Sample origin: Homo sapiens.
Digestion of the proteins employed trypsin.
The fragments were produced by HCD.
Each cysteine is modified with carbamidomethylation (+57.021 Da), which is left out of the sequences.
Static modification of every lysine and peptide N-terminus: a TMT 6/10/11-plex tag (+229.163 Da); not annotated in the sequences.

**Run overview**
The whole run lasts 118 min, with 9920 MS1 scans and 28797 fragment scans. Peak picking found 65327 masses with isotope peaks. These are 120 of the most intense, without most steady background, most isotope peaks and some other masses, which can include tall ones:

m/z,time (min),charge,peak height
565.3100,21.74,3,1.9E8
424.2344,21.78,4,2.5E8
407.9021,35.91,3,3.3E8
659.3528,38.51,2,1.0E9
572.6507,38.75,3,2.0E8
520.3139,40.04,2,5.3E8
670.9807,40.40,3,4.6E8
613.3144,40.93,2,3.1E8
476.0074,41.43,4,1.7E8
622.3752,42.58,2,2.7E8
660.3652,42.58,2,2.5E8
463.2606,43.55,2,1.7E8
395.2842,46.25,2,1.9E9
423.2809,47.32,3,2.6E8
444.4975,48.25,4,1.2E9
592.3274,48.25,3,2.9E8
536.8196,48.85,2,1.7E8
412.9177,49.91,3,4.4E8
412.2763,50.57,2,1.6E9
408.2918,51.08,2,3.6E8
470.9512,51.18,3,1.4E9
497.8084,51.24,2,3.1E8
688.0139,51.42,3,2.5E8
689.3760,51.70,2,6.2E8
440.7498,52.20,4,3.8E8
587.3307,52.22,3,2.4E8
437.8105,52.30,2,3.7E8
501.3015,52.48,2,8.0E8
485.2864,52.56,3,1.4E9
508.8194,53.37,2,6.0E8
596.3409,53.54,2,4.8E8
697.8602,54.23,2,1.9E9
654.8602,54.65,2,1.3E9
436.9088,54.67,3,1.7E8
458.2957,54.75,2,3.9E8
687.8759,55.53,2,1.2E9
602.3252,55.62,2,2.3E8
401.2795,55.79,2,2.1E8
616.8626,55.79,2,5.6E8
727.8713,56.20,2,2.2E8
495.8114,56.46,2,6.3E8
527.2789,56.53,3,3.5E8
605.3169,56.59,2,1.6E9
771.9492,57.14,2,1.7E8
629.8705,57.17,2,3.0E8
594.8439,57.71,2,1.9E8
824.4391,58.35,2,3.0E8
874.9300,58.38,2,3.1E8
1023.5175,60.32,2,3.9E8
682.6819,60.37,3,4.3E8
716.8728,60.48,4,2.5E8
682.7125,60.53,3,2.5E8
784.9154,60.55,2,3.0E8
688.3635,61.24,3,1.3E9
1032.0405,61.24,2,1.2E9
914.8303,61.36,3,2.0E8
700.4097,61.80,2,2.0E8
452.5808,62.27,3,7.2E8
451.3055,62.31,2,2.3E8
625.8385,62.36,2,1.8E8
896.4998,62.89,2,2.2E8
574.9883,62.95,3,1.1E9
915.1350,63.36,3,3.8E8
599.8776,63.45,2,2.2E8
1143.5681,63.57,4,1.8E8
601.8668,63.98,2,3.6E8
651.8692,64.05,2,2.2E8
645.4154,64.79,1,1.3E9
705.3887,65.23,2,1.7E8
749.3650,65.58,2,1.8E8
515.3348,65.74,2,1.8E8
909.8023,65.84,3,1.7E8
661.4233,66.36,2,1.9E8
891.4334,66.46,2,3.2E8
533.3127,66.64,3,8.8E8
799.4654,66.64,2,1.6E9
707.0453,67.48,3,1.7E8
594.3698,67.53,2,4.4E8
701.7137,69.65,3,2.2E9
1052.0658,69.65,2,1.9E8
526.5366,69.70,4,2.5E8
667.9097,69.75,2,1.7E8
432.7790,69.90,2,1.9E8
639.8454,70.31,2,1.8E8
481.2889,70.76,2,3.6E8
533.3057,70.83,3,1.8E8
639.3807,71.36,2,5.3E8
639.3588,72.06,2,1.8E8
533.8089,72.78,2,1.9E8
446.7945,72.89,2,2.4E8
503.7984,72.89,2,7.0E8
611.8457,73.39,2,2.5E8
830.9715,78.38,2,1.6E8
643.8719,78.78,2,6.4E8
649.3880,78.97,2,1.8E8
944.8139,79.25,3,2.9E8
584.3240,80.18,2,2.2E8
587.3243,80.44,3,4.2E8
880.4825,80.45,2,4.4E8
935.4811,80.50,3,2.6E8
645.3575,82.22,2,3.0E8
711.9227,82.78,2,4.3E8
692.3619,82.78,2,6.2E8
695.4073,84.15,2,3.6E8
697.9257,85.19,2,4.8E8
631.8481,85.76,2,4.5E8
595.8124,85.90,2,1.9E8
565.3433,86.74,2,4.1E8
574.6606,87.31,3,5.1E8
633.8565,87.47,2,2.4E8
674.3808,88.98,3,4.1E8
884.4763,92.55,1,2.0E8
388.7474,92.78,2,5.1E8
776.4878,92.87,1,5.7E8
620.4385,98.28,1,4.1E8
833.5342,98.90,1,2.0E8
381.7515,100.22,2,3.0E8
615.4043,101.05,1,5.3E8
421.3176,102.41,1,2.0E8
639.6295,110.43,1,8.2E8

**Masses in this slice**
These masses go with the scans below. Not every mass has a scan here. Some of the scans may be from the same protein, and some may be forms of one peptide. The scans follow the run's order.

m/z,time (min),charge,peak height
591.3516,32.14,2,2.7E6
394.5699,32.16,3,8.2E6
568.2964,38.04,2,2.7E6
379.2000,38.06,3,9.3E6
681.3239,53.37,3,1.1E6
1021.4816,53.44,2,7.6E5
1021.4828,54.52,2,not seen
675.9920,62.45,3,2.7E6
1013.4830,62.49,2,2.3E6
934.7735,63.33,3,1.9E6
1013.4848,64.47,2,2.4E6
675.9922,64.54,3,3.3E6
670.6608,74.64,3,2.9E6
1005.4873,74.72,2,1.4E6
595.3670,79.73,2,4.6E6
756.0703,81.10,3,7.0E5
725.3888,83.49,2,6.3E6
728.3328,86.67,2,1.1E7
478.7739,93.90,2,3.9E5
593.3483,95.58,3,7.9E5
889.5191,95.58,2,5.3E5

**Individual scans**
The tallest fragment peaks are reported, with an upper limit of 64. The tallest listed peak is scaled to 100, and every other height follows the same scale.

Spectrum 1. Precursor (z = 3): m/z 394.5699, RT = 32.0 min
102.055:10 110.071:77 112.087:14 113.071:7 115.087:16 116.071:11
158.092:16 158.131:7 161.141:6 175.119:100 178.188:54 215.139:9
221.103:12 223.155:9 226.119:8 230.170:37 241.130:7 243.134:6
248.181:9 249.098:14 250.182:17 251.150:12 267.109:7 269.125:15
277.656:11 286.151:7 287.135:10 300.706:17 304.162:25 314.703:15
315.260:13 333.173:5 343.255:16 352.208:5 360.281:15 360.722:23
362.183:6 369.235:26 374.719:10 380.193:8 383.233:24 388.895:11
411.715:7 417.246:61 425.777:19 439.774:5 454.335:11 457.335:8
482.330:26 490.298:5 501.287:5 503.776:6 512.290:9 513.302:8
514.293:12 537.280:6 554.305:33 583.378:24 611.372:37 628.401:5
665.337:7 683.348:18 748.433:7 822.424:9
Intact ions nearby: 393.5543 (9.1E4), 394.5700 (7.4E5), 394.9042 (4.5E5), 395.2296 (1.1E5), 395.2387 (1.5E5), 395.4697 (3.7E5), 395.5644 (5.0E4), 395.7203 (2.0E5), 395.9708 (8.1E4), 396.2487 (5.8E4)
Peptide matches:
1) LREHLER (prob. 99%)
Protein: IgG receptor FcRn large subunit p51 (FCGRT, P55899) (or a close relative)
Ions assigned:
mz,ion
175.119,y1
304.162,y2
417.246,y3
554.305,y4
277.656,y4(2+)
683.348,y5
343.255,b1
250.182,b2(2+)
628.401,b3
314.703,b3(2+)
383.233,b4(2+)
439.774,b5(2+)
158.092,y1-NH3
286.151,y2-H2O
287.135,y2-NH3
537.280,y4-NH3
665.337,y5-H2O
333.173,y5-H2O(2+)
822.424,y6-NH3
411.715,y6-NH3(2+)
482.330,b2-NH3
611.372,b3-NH3
748.433,b4-NH3
374.719,b4-NH3(2+)
315.260,a1
388.895,precursor-NH3(3+)
215.139,internal-LE-CO
223.155,internal-HL-CO
243.134,internal-LE
249.098,internal-EH-H2O
251.150,internal-HL
267.109,internal-EH
362.183,internal-EHL-H2O
380.193,internal-EHL
102.055,imm(E)
110.071,imm(H)
112.087,imm(R-NH3)
230.170,intact tag

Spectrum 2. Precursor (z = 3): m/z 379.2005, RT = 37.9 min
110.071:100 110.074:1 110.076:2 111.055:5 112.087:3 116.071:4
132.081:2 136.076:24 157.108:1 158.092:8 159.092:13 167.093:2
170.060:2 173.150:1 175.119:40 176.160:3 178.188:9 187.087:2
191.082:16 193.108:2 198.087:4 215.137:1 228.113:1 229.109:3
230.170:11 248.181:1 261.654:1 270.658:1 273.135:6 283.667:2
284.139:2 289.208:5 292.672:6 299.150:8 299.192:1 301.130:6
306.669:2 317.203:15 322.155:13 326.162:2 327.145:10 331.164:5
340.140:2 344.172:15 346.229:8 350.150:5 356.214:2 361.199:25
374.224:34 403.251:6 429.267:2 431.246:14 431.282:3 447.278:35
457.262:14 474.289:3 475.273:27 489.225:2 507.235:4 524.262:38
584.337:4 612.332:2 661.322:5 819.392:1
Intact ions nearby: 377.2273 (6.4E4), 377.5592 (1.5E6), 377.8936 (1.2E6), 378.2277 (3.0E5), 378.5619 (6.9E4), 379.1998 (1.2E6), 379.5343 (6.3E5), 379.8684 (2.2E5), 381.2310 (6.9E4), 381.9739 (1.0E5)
Peptide matches:
1) SGTHYWR (prob. 99%)
Protein: Hemopexin (HPX, P02790)
Ions assigned:
mz,ion
175.119,y1
361.199,y2
524.262,y3
661.322,y4
331.164,y4(2+)
819.392,y6
317.203,b1
374.224,b2
475.273,b3
612.332,b4
306.669,b4(2+)
157.108,y1-H2O
158.092,y1-NH3
344.172,y2-NH3
507.235,y3-NH3
356.214,b2-H2O
457.262,b3-H2O
289.208,a1
346.229,a2
447.278,a3
584.337,a4
273.135,internal-HY-CO
301.130,internal-HY
322.155,internal-YW-CO
350.150,internal-YW
110.071,imm(H)
112.087,imm(R-NH3)
136.076,imm(Y)
159.092,imm(W)
230.170,intact tag

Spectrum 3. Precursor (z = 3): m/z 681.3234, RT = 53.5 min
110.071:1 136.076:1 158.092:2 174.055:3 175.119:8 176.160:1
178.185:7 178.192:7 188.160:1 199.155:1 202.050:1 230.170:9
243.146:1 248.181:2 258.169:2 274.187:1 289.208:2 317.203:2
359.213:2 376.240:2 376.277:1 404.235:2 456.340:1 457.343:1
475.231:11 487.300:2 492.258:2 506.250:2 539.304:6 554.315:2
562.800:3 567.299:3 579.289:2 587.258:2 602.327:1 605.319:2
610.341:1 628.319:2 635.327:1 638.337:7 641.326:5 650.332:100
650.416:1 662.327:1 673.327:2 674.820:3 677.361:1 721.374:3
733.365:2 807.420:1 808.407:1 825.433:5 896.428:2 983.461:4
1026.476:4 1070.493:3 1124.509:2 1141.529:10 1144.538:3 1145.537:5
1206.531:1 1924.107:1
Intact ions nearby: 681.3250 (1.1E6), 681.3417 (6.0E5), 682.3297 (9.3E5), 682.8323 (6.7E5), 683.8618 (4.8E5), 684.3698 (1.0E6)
Peptide matches:
1) EM[Oxidation]VATQQEM[Oxidation]MDAQLR (prob. 85%)
2) EM[Oxidation]VATQQEMM[Oxidation]DAQLR (prob. 5%)
Localization is not certain.
Protein: NADH dehydrogenase [ubiquinone] 1 beta subcomplex subunit 7 (NDUFB7, P17568)
Ions assigned for the first candidate:
mz,ion
175.119,y1
487.300,y4
602.327,y5
733.365,y6
359.213,b1
506.250,b2
605.319,b3
158.092,y1-NH3
1145.537,b8-NH3
230.170,intact tag

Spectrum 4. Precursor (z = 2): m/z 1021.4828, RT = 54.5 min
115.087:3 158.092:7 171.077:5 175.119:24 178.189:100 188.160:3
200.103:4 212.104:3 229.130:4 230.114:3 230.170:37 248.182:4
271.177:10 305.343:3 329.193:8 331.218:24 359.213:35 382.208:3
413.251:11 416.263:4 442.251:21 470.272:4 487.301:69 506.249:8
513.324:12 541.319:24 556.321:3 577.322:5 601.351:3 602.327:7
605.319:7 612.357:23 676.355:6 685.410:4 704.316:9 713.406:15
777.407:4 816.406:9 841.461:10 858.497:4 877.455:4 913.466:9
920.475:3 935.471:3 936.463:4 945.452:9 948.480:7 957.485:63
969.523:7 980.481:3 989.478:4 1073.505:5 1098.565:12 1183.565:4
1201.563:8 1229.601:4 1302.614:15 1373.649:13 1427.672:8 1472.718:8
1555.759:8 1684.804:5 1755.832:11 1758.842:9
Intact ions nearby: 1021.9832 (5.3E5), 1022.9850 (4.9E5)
Same neutral mass as scan 3, in a different charge state. Recurring here: that scan's b1, b2, b3, y1, y4 and y5.
Peptide matches:
1) EM[Oxidation]VATQQEM[Oxidation]MDAQLR (prob. 70%)
2) EM[Oxidation]VATQQEMM[Oxidation]DAQLR (prob. 25%)
Localization is not certain.
Protein: NADH dehydrogenase [ubiquinone] 1 beta subcomplex subunit 7 (NDUFB7, P17568)
Ions assigned for the first candidate:
mz,ion
175.119,y1
416.263,y3
487.301,y4
602.327,y5
359.213,b1
506.249,b2
605.319,b3
676.355,b4
777.407,b5
158.092,y1-NH3
271.177,y2-NH3
470.272,y4-NH3
816.406,y7-CH4SO
945.452,y8-CH4SO
1073.505,y9-CH4SO
1201.563,y10-CH4SO
1302.614,y11-CH4SO
1373.649,y12-CH4SO
1472.718,y13-CH4SO
442.251,b2-CH4SO
541.319,b3-CH4SO
612.357,b4-CH4SO
713.406,b5-CH4SO
841.461,b6-CH4SO
969.523,b7-CH4SO
1098.565,b8-CH4SO
331.218,a1
577.322,a3
989.478,precursor-CH4SO(2+)
230.170,intact tag

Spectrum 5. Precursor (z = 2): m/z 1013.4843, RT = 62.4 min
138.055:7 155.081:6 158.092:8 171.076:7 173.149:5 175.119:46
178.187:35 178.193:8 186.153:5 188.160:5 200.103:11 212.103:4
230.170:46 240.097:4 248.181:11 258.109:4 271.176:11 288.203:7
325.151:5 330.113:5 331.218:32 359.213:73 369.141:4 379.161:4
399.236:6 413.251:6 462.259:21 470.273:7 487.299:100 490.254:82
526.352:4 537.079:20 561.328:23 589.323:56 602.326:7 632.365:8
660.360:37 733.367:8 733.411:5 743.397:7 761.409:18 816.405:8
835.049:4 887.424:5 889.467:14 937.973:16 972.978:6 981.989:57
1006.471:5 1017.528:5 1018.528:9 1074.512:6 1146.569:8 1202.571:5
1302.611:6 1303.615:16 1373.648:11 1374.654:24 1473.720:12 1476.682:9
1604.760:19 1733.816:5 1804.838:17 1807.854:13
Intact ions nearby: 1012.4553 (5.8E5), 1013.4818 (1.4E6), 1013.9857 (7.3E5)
Relative to scan 3, this peptide measures about 15.99 Da lighter. Recurring here: scan 3's b1, y1, y4, y5 and y6. Shifted by that mass: that scan's b2 to 490.254, b3 to 589.323.
Peptide matches:
1) EMVATQQEM[Oxidation]MDAQLR (prob. 95%)
Protein: NADH dehydrogenase [ubiquinone] 1 beta subcomplex subunit 7 (NDUFB7, P17568)
Ions assigned:
mz,ion
175.119,y1
288.203,y2
487.299,y4
602.326,y5
733.367,y6
359.213,b1
490.254,b2
589.323,b3
660.360,b4
761.409,b5
889.467,b6
1017.528,b7
1146.569,b8
158.092,y1-NH3
271.176,y2-NH3
399.236,y3-NH3
470.273,y4-NH3
816.405,y7-CH4SO
1302.611,y11-CH4SO
1373.648,y12-CH4SO
743.397,b5-H2O
331.218,a1
462.259,a2
561.328,a3
632.365,a4
733.411,a5
200.103,internal-AQ
240.097,internal-QE-H2O
258.109,internal-QE
230.170,intact tag

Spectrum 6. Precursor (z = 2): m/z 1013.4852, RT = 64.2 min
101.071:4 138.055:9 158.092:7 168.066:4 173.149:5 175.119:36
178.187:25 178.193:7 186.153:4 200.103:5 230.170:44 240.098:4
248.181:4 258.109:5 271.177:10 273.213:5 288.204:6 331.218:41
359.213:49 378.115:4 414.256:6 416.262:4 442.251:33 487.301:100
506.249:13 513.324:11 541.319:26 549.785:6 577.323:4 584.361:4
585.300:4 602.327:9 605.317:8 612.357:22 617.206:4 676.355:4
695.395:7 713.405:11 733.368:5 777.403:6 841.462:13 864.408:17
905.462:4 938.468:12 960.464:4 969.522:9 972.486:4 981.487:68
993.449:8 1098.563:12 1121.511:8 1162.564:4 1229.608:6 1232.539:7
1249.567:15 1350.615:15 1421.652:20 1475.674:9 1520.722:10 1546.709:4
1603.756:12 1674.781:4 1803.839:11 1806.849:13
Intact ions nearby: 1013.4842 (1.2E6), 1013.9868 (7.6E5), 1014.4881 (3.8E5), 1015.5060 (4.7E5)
The same precursor as scan 5, but 2 min later. A modification may sit on another residue here, which would move the fragments between the two sites. The peaks in common include scan 5's b1, y1, y2, y4, y5 and y6.
Peptide matches:
1) EM[Oxidation]VATQQEMMDAQLR (prob. 99%)
Protein: NADH dehydrogenase [ubiquinone] 1 beta subcomplex subunit 7 (NDUFB7, P17568)
Ions assigned:
mz,ion
175.119,y1
288.204,y2
416.262,y3
487.301,y4
602.327,y5
733.368,y6
864.408,y7
993.449,y8
1121.511,y9
1249.567,y10
1350.615,y11
1421.652,y12
1520.722,y13
359.213,b1
506.249,b2
605.317,b3
676.355,b4
777.403,b5
905.462,b6
1162.564,b8
158.092,y1-NH3
271.177,y2-NH3
585.300,y5-NH3
1232.539,y10-NH3
1603.756,y14-CH4SO
442.251,b2-CH4SO
541.319,b3-CH4SO
612.357,b4-CH4SO
713.405,b5-CH4SO
841.462,b6-CH4SO
969.522,b7-CH4SO
1098.563,b8-CH4SO
1229.608,b9-CH4SO
1475.674,b11-CH4SO
1546.709,b12-CH4SO
331.218,a1
577.323,a3
981.487,precursor-CH4SO(2+)
200.103,internal-AQ
240.098,internal-QE-H2O
258.109,internal-QE
378.115,internal-MMD
101.071,imm(Q)
230.170,intact tag

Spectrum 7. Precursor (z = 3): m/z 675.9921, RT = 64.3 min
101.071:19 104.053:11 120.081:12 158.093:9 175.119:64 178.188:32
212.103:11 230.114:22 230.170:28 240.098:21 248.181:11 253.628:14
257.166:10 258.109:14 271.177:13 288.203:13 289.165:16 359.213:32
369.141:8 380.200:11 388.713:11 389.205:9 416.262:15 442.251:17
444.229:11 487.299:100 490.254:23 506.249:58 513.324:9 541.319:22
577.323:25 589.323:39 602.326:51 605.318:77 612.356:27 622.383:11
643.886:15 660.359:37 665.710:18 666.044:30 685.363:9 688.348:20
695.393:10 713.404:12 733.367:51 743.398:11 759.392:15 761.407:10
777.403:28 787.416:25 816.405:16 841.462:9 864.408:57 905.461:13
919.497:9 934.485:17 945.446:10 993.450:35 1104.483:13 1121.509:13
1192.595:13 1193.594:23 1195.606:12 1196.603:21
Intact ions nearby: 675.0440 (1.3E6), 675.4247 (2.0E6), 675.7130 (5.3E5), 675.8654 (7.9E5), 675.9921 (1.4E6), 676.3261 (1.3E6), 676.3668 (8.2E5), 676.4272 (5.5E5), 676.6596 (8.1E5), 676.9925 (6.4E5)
Same neutral mass as scan 5, at another charge, but 2 min later. A modification may sit on another residue here, which would move the fragments between the two sites. The peaks in common include scan 5's b1, y1, y2, y4, y5 and y6.
Peptide matches:
1) EM[Oxidation]VATQQEMMDAQLR (prob. 99%)
Protein: NADH dehydrogenase [ubiquinone] 1 beta subcomplex subunit 7 (NDUFB7, P17568)
Ions assigned:
mz,ion
175.119,y1
288.203,y2
416.262,y3
487.299,y4
602.326,y5
733.367,y6
864.408,y7
993.450,y8
1121.509,y9
359.213,b1
506.249,b2
605.318,b3
777.403,b5
905.461,b6
158.093,y1-NH3
271.177,y2-NH3
1104.483,y9-NH3
442.251,b2-CH4SO
541.319,b3-CH4SO
612.356,b4-CH4SO
713.404,b5-CH4SO
759.392,b5-H2O
841.462,b6-CH4SO
577.323,a3
212.103,internal-TQ-H2O
230.114,internal-TQ
240.098,internal-QE-H2O
258.109,internal-QE
101.071,imm(Q)
104.053,imm(M)
230.170,intact tag

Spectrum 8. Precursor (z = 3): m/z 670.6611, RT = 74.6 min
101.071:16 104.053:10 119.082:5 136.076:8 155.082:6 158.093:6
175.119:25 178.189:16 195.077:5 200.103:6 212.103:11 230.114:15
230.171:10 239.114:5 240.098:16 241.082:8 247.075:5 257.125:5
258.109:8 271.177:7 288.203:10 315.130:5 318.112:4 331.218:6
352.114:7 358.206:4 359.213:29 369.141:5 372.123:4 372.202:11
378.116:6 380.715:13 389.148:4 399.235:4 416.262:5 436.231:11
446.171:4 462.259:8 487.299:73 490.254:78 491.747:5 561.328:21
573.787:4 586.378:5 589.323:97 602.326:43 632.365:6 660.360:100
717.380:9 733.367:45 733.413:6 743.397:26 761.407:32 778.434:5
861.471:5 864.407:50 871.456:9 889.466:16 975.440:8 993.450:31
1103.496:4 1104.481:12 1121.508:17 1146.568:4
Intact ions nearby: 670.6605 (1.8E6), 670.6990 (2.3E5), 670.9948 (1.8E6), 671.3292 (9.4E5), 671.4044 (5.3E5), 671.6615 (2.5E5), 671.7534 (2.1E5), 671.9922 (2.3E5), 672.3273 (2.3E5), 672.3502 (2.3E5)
Relative to scan 5, the neutral mass is about 15.99 Da lighter. Recurring here: scan 5's b5, b6, b8, y1, y2, y4, y5 and y6.
Peptide matches:
1) EMVATQQEMMDAQLR (prob. 99%)
Protein: NADH dehydrogenase [ubiquinone] 1 beta subcomplex subunit 7 (NDUFB7, P17568)
Ions assigned:
mz,ion
175.119,y1
288.203,y2
416.262,y3
487.299,y4
602.326,y5
733.367,y6
864.407,y7
993.450,y8
1121.508,y9
359.213,b1
490.254,b2
589.323,b3
660.360,b4
761.407,b5
889.466,b6
1146.568,b8
158.093,y1-NH3
271.177,y2-NH3
399.235,y3-NH3
975.440,y8-H2O
1103.496,y9-H2O
1104.481,y9-NH3
743.397,b5-H2O
871.456,b6-H2O
331.218,a1
462.259,a2
561.328,a3
632.365,a4
733.413,a5
861.471,a6
200.103,internal-AQ
212.103,internal-TQ-H2O
230.114,internal-TQ
240.098,internal-QE-H2O
247.075,internal-MD
257.125,internal-QQ
258.109,internal-QE
315.130,internal-DAQ
318.112,internal-MDA
378.116,internal-MMD
389.148,internal-QEM
446.171,internal-MDAQ
101.071,imm(Q)
104.053,imm(M)
230.171,intact tag

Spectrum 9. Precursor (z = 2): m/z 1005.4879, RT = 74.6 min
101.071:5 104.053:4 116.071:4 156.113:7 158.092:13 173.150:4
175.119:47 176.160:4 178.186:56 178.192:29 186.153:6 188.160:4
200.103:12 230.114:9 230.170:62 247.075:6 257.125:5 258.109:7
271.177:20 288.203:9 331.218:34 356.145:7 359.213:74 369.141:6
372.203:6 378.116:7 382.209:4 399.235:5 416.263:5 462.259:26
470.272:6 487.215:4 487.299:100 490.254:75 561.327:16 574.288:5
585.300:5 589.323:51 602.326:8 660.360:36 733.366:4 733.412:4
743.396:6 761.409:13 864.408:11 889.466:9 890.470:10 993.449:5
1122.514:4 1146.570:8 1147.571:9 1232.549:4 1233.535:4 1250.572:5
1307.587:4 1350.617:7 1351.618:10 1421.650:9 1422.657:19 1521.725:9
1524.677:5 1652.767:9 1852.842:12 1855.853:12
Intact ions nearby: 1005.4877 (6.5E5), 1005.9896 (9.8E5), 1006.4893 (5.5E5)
The same neutral mass as scan 8, in a different charge state and at about the same time. Recurring here: that scan's y1, y2, y3, y4, y5, y6, y7 and y8.
Peptide matches:
1) EMVATQQEMMDAQLR (prob. 99%)
Protein: NADH dehydrogenase [ubiquinone] 1 beta subcomplex subunit 7 (NDUFB7, P17568)
Ions assigned:
mz,ion
175.119,y1
288.203,y2
416.263,y3
487.299,y4
602.326,y5
733.366,y6
864.408,y7
993.449,y8
1350.617,y11
1421.650,y12
359.213,b1
490.254,b2
589.323,b3
660.360,b4
761.409,b5
889.466,b6
1146.570,b8
158.092,y1-NH3
271.177,y2-NH3
399.235,y3-NH3
470.272,y4-NH3
585.300,y5-NH3
1232.549,y10-NH3
743.396,b5-H2O
331.218,a1
462.259,a2
561.327,a3
733.412,a5
200.103,internal-AQ
230.114,internal-TQ
247.075,internal-MD
257.125,internal-QQ
258.109,internal-QE
378.116,internal-MMD
487.215,internal-TQQE
101.071,imm(Q)
104.053,imm(M)
230.170,intact tag
890.470,b6+i
1147.571,b8+i
1351.618,y11+i

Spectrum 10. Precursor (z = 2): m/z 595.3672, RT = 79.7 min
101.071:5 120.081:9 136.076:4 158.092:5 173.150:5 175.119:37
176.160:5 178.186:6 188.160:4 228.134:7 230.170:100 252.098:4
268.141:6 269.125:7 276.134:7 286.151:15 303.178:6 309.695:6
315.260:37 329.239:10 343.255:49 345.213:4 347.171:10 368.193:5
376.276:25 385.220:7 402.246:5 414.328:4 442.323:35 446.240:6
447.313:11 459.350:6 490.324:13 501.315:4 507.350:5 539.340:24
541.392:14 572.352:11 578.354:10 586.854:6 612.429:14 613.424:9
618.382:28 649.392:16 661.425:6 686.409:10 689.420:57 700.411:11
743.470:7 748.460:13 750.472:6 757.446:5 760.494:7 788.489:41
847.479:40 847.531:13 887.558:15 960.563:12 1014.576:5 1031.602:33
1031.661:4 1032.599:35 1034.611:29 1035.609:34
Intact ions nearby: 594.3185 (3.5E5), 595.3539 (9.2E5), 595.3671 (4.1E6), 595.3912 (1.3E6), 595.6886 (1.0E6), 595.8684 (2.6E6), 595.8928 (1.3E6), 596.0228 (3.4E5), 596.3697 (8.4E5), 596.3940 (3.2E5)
Peptide matches:
1) IFQAVVQR (prob. 99%)
Protein: Long-chain fatty acid transport protein 1 (SLC27A1, Q6PCB7)
Ions assigned:
mz,ion
175.119,y1
303.178,y2
402.246,y3
501.315,y4
572.352,y5
700.411,y6
847.479,y7
343.255,b1
490.324,b2
618.382,b3
689.420,b4
788.489,b5
887.558,b6
158.092,y1-NH3
286.151,y2-NH3
385.220,y3-NH3
315.260,a1
661.425,a4
760.494,a5
586.854,precursor-NH3(2+)
228.134,internal-VQ
276.134,internal-FQ
347.171,internal-FQA
446.240,internal-FQAV
101.071,imm(Q)
120.081,imm(F)
230.170,intact tag
Looks chimeric with: IVVAMAK, 2+, precursor 595.39. Ions: y1 376.276, b2 442.323, y2 447.313, b3 541.392, y3 578.354, b4 612.429, y4 649.392, b5 743.470, y5 748.460, y6 847.531

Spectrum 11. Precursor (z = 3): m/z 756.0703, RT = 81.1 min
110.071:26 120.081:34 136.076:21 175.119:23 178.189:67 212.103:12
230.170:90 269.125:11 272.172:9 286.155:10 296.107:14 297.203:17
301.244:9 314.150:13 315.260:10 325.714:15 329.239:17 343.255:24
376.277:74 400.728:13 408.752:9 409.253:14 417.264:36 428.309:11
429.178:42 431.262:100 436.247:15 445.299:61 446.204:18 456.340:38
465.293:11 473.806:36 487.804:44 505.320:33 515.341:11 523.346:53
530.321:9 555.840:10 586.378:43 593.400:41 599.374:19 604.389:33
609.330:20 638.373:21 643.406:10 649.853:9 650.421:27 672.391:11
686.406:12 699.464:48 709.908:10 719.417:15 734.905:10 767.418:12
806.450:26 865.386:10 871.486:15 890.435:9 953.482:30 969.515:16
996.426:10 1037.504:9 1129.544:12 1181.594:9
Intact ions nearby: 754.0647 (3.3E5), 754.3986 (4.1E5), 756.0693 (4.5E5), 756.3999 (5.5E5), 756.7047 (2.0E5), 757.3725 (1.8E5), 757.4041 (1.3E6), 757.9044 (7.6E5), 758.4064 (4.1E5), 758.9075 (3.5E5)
Peptide matches:
1) LIHGPNLYCYSDVEK (prob. 99%)
Protein: Hemopexin (HPX, P02790)
Ions assigned:
mz,ion
376.277,y1
505.320,y2
604.389,y3
719.417,y4
806.450,y5
969.515,y6
1129.544,y7
343.255,b1
456.340,b2
593.400,b3
297.203,b3(2+)
650.421,b4
325.714,b4(2+)
431.262,b6(2+)
487.804,b7(2+)
586.378,y3-H2O
953.482,y14-H2O(2+)
315.260,a1
212.103,internal-PN
269.125,internal-GPN
110.071,imm(H)
136.076,imm(Y)
230.170,intact tag

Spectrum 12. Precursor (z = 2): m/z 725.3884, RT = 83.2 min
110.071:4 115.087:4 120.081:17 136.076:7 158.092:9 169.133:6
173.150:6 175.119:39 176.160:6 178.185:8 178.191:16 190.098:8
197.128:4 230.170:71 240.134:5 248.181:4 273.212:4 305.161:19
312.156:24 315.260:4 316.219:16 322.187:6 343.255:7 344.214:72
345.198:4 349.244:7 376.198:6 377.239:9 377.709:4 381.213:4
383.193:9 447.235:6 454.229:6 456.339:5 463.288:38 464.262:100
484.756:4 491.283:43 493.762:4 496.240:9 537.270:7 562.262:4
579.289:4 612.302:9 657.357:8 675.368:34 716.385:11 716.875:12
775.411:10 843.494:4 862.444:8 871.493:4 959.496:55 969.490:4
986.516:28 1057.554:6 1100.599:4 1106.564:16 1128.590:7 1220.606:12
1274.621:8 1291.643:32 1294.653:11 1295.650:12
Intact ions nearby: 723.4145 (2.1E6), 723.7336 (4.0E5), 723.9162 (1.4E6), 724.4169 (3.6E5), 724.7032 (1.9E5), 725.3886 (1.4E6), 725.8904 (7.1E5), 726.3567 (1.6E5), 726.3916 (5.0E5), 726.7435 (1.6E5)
Peptide matches:
1) NFPSPVDAAFR (prob. 99%)
Protein: Hemopexin (HPX, P02790)
Ions assigned:
mz,ion
175.119,y1
322.187,y2
464.262,y4
579.289,y5
775.411,y7
862.444,y8
959.496,y9
1106.564,y10
344.214,b1
491.283,b2
675.368,b4
871.493,b6
986.516,b7
1057.554,b8
1128.590,b9
158.092,y1-NH3
305.161,y2-NH3
376.198,y3-NH3
447.235,y4-NH3
562.262,y5-NH3
657.357,b4-H2O
969.490,b7-NH3
316.219,a1
463.288,a2
843.494,a6
1100.599,a9
716.385,precursor-H2O(2+)
716.875,precursor-NH3(2+)
169.133,internal-PV-CO
197.128,internal-PV
312.156,internal-PVD
381.213,internal-PSPV
383.193,internal-PVDA
454.229,internal-PVDAA
496.240,internal-PSPVD
120.081,imm(F)
230.170,intact tag

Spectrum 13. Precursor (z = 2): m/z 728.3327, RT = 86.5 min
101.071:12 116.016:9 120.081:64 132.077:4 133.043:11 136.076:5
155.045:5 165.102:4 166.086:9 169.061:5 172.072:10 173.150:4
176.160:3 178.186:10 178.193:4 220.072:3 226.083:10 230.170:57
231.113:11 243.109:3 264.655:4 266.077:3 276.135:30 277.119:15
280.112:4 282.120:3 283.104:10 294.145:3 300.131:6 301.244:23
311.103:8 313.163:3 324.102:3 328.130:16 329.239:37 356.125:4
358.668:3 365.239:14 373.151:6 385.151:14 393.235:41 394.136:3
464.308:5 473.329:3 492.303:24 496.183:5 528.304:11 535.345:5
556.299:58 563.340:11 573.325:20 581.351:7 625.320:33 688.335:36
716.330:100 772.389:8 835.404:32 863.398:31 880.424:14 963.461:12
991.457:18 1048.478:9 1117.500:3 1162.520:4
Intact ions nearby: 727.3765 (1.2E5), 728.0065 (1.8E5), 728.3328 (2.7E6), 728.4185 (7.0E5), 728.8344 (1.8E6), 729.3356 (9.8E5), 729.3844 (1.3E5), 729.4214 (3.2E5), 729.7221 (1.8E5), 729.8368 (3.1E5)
Peptide matches:
1) YYCFQGNQF (prob. 99%)
Protein: Hemopexin (HPX, P02790)
Ions assigned:
mz,ion
166.086,y1
294.145,y2
393.235,b1
556.299,b2
716.330,b3
863.398,b4
991.457,b5
1048.478,b6
1162.520,b7
276.135,y2-H2O
277.119,y2-NH3
365.239,a1
528.304,a2
688.335,a3
835.404,a4
963.461,a5
172.072,internal-GN
243.109,internal-NQ
300.131,internal-QGN
324.102,internal-YC
101.071,imm(Q)
120.081,imm(F)
133.043,imm(C(cam))
136.076,imm(Y)
230.170,intact tag

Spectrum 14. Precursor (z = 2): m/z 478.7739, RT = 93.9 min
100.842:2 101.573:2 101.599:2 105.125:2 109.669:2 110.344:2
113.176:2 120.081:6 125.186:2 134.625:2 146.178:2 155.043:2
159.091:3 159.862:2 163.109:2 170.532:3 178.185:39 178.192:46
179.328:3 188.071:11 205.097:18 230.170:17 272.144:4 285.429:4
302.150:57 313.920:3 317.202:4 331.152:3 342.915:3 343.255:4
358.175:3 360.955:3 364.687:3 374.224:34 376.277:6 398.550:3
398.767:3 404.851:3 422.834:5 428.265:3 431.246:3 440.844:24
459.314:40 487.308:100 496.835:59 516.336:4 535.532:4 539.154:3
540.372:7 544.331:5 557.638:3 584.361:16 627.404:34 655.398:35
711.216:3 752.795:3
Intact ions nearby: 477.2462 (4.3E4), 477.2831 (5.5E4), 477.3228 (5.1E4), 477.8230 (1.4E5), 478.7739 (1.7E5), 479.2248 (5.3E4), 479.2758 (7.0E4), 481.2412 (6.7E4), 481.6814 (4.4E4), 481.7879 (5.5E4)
Peptide matches:
1) SGLPAPW (prob. 98%)
Protein: IgG receptor FcRn large subunit p51 (FCGRT, P55899)
Ions assigned:
mz,ion
205.097,y1
302.150,y2
317.202,b1
374.224,b2
487.308,b3
584.361,b4
655.398,b5
459.314,a3
627.404,a5
159.091,imm(W)
230.170,intact tag

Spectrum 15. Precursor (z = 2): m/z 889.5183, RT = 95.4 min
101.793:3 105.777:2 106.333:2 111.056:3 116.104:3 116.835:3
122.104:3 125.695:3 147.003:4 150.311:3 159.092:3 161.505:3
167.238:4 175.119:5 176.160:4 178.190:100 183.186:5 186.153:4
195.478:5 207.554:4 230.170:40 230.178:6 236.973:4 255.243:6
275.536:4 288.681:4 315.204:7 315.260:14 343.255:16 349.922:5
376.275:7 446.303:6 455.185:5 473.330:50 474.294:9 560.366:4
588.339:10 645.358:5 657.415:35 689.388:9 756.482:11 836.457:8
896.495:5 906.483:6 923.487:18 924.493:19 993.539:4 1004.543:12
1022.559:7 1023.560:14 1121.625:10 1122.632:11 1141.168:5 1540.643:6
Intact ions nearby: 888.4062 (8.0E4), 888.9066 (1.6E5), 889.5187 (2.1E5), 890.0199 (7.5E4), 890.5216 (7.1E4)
Peptide matches:
1) IMNTFSVVPSPK (prob. 99%)
Protein: Tubulin beta chain (TUBB, P07437) (or a close relative)
Ions assigned:
mz,ion
376.275,y1
473.330,y2
560.366,y3
657.415,y4
756.482,y5
343.255,b1
474.294,b2
588.339,b3
689.388,b4
836.457,b5
923.487,b6
1022.559,b7
1121.625,b8
1004.543,b7-H2O
315.260,a1
446.303,a2
230.170,intact tag
924.493,b6+i
1122.632,b8+i

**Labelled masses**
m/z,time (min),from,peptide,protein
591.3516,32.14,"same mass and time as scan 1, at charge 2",LREHLER,FCGRT (or a close relative)
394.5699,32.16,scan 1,LREHLER,FCGRT (or a close relative)
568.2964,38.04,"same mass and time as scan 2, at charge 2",SGTHYWR,HPX
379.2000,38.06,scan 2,SGTHYWR,HPX
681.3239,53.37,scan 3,EM[Oxidation]VATQQEM[Oxidation]MDAQLR (site uncertain),NDUFB7
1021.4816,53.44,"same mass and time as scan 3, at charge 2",EM[Oxidation]VATQQEM[Oxidation]MDAQLR (site uncertain),NDUFB7
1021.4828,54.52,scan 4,EM[Oxidation]VATQQEM[Oxidation]MDAQLR (site uncertain),NDUFB7
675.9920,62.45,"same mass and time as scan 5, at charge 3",EMVATQQEM[Oxidation]MDAQLR,NDUFB7
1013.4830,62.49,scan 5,EMVATQQEM[Oxidation]MDAQLR,NDUFB7
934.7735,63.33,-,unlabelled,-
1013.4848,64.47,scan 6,EM[Oxidation]VATQQEMMDAQLR,NDUFB7
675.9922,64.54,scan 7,EM[Oxidation]VATQQEMMDAQLR,NDUFB7
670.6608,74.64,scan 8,EMVATQQEMMDAQLR,NDUFB7
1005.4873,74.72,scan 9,EMVATQQEMMDAQLR,NDUFB7
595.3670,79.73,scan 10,IFQAVVQR,SLC27A1
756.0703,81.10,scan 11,LIHGPNLYCYSDVEK,HPX
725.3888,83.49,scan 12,NFPSPVDAAFR,HPX
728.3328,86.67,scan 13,YYCFQGNQF,HPX
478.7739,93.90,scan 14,SGLPAPW,FCGRT
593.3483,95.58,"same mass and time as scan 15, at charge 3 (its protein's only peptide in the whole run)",IMNTFSVVPSPK,TUBB (or a close relative) (rests on one peptide)
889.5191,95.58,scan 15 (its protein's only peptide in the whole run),IMNTFSVVPSPK,TUBB (or a close relative) (rests on one peptide)

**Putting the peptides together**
- Scans 1 and 14: 2 peptides of IgG receptor FcRn large subunit p51 (FCGRT, P55899). These scans cover residues 186-192 and 326-332 of its 365 residues. 1 of the peptides could also come from a close relative.
- Scans 2, 11, 12 and 13: 4 peptides of Hemopexin (HPX, P02790). These scans cover residues 92-102, 198-206, 278-284 and 427-441 of its 462 residues.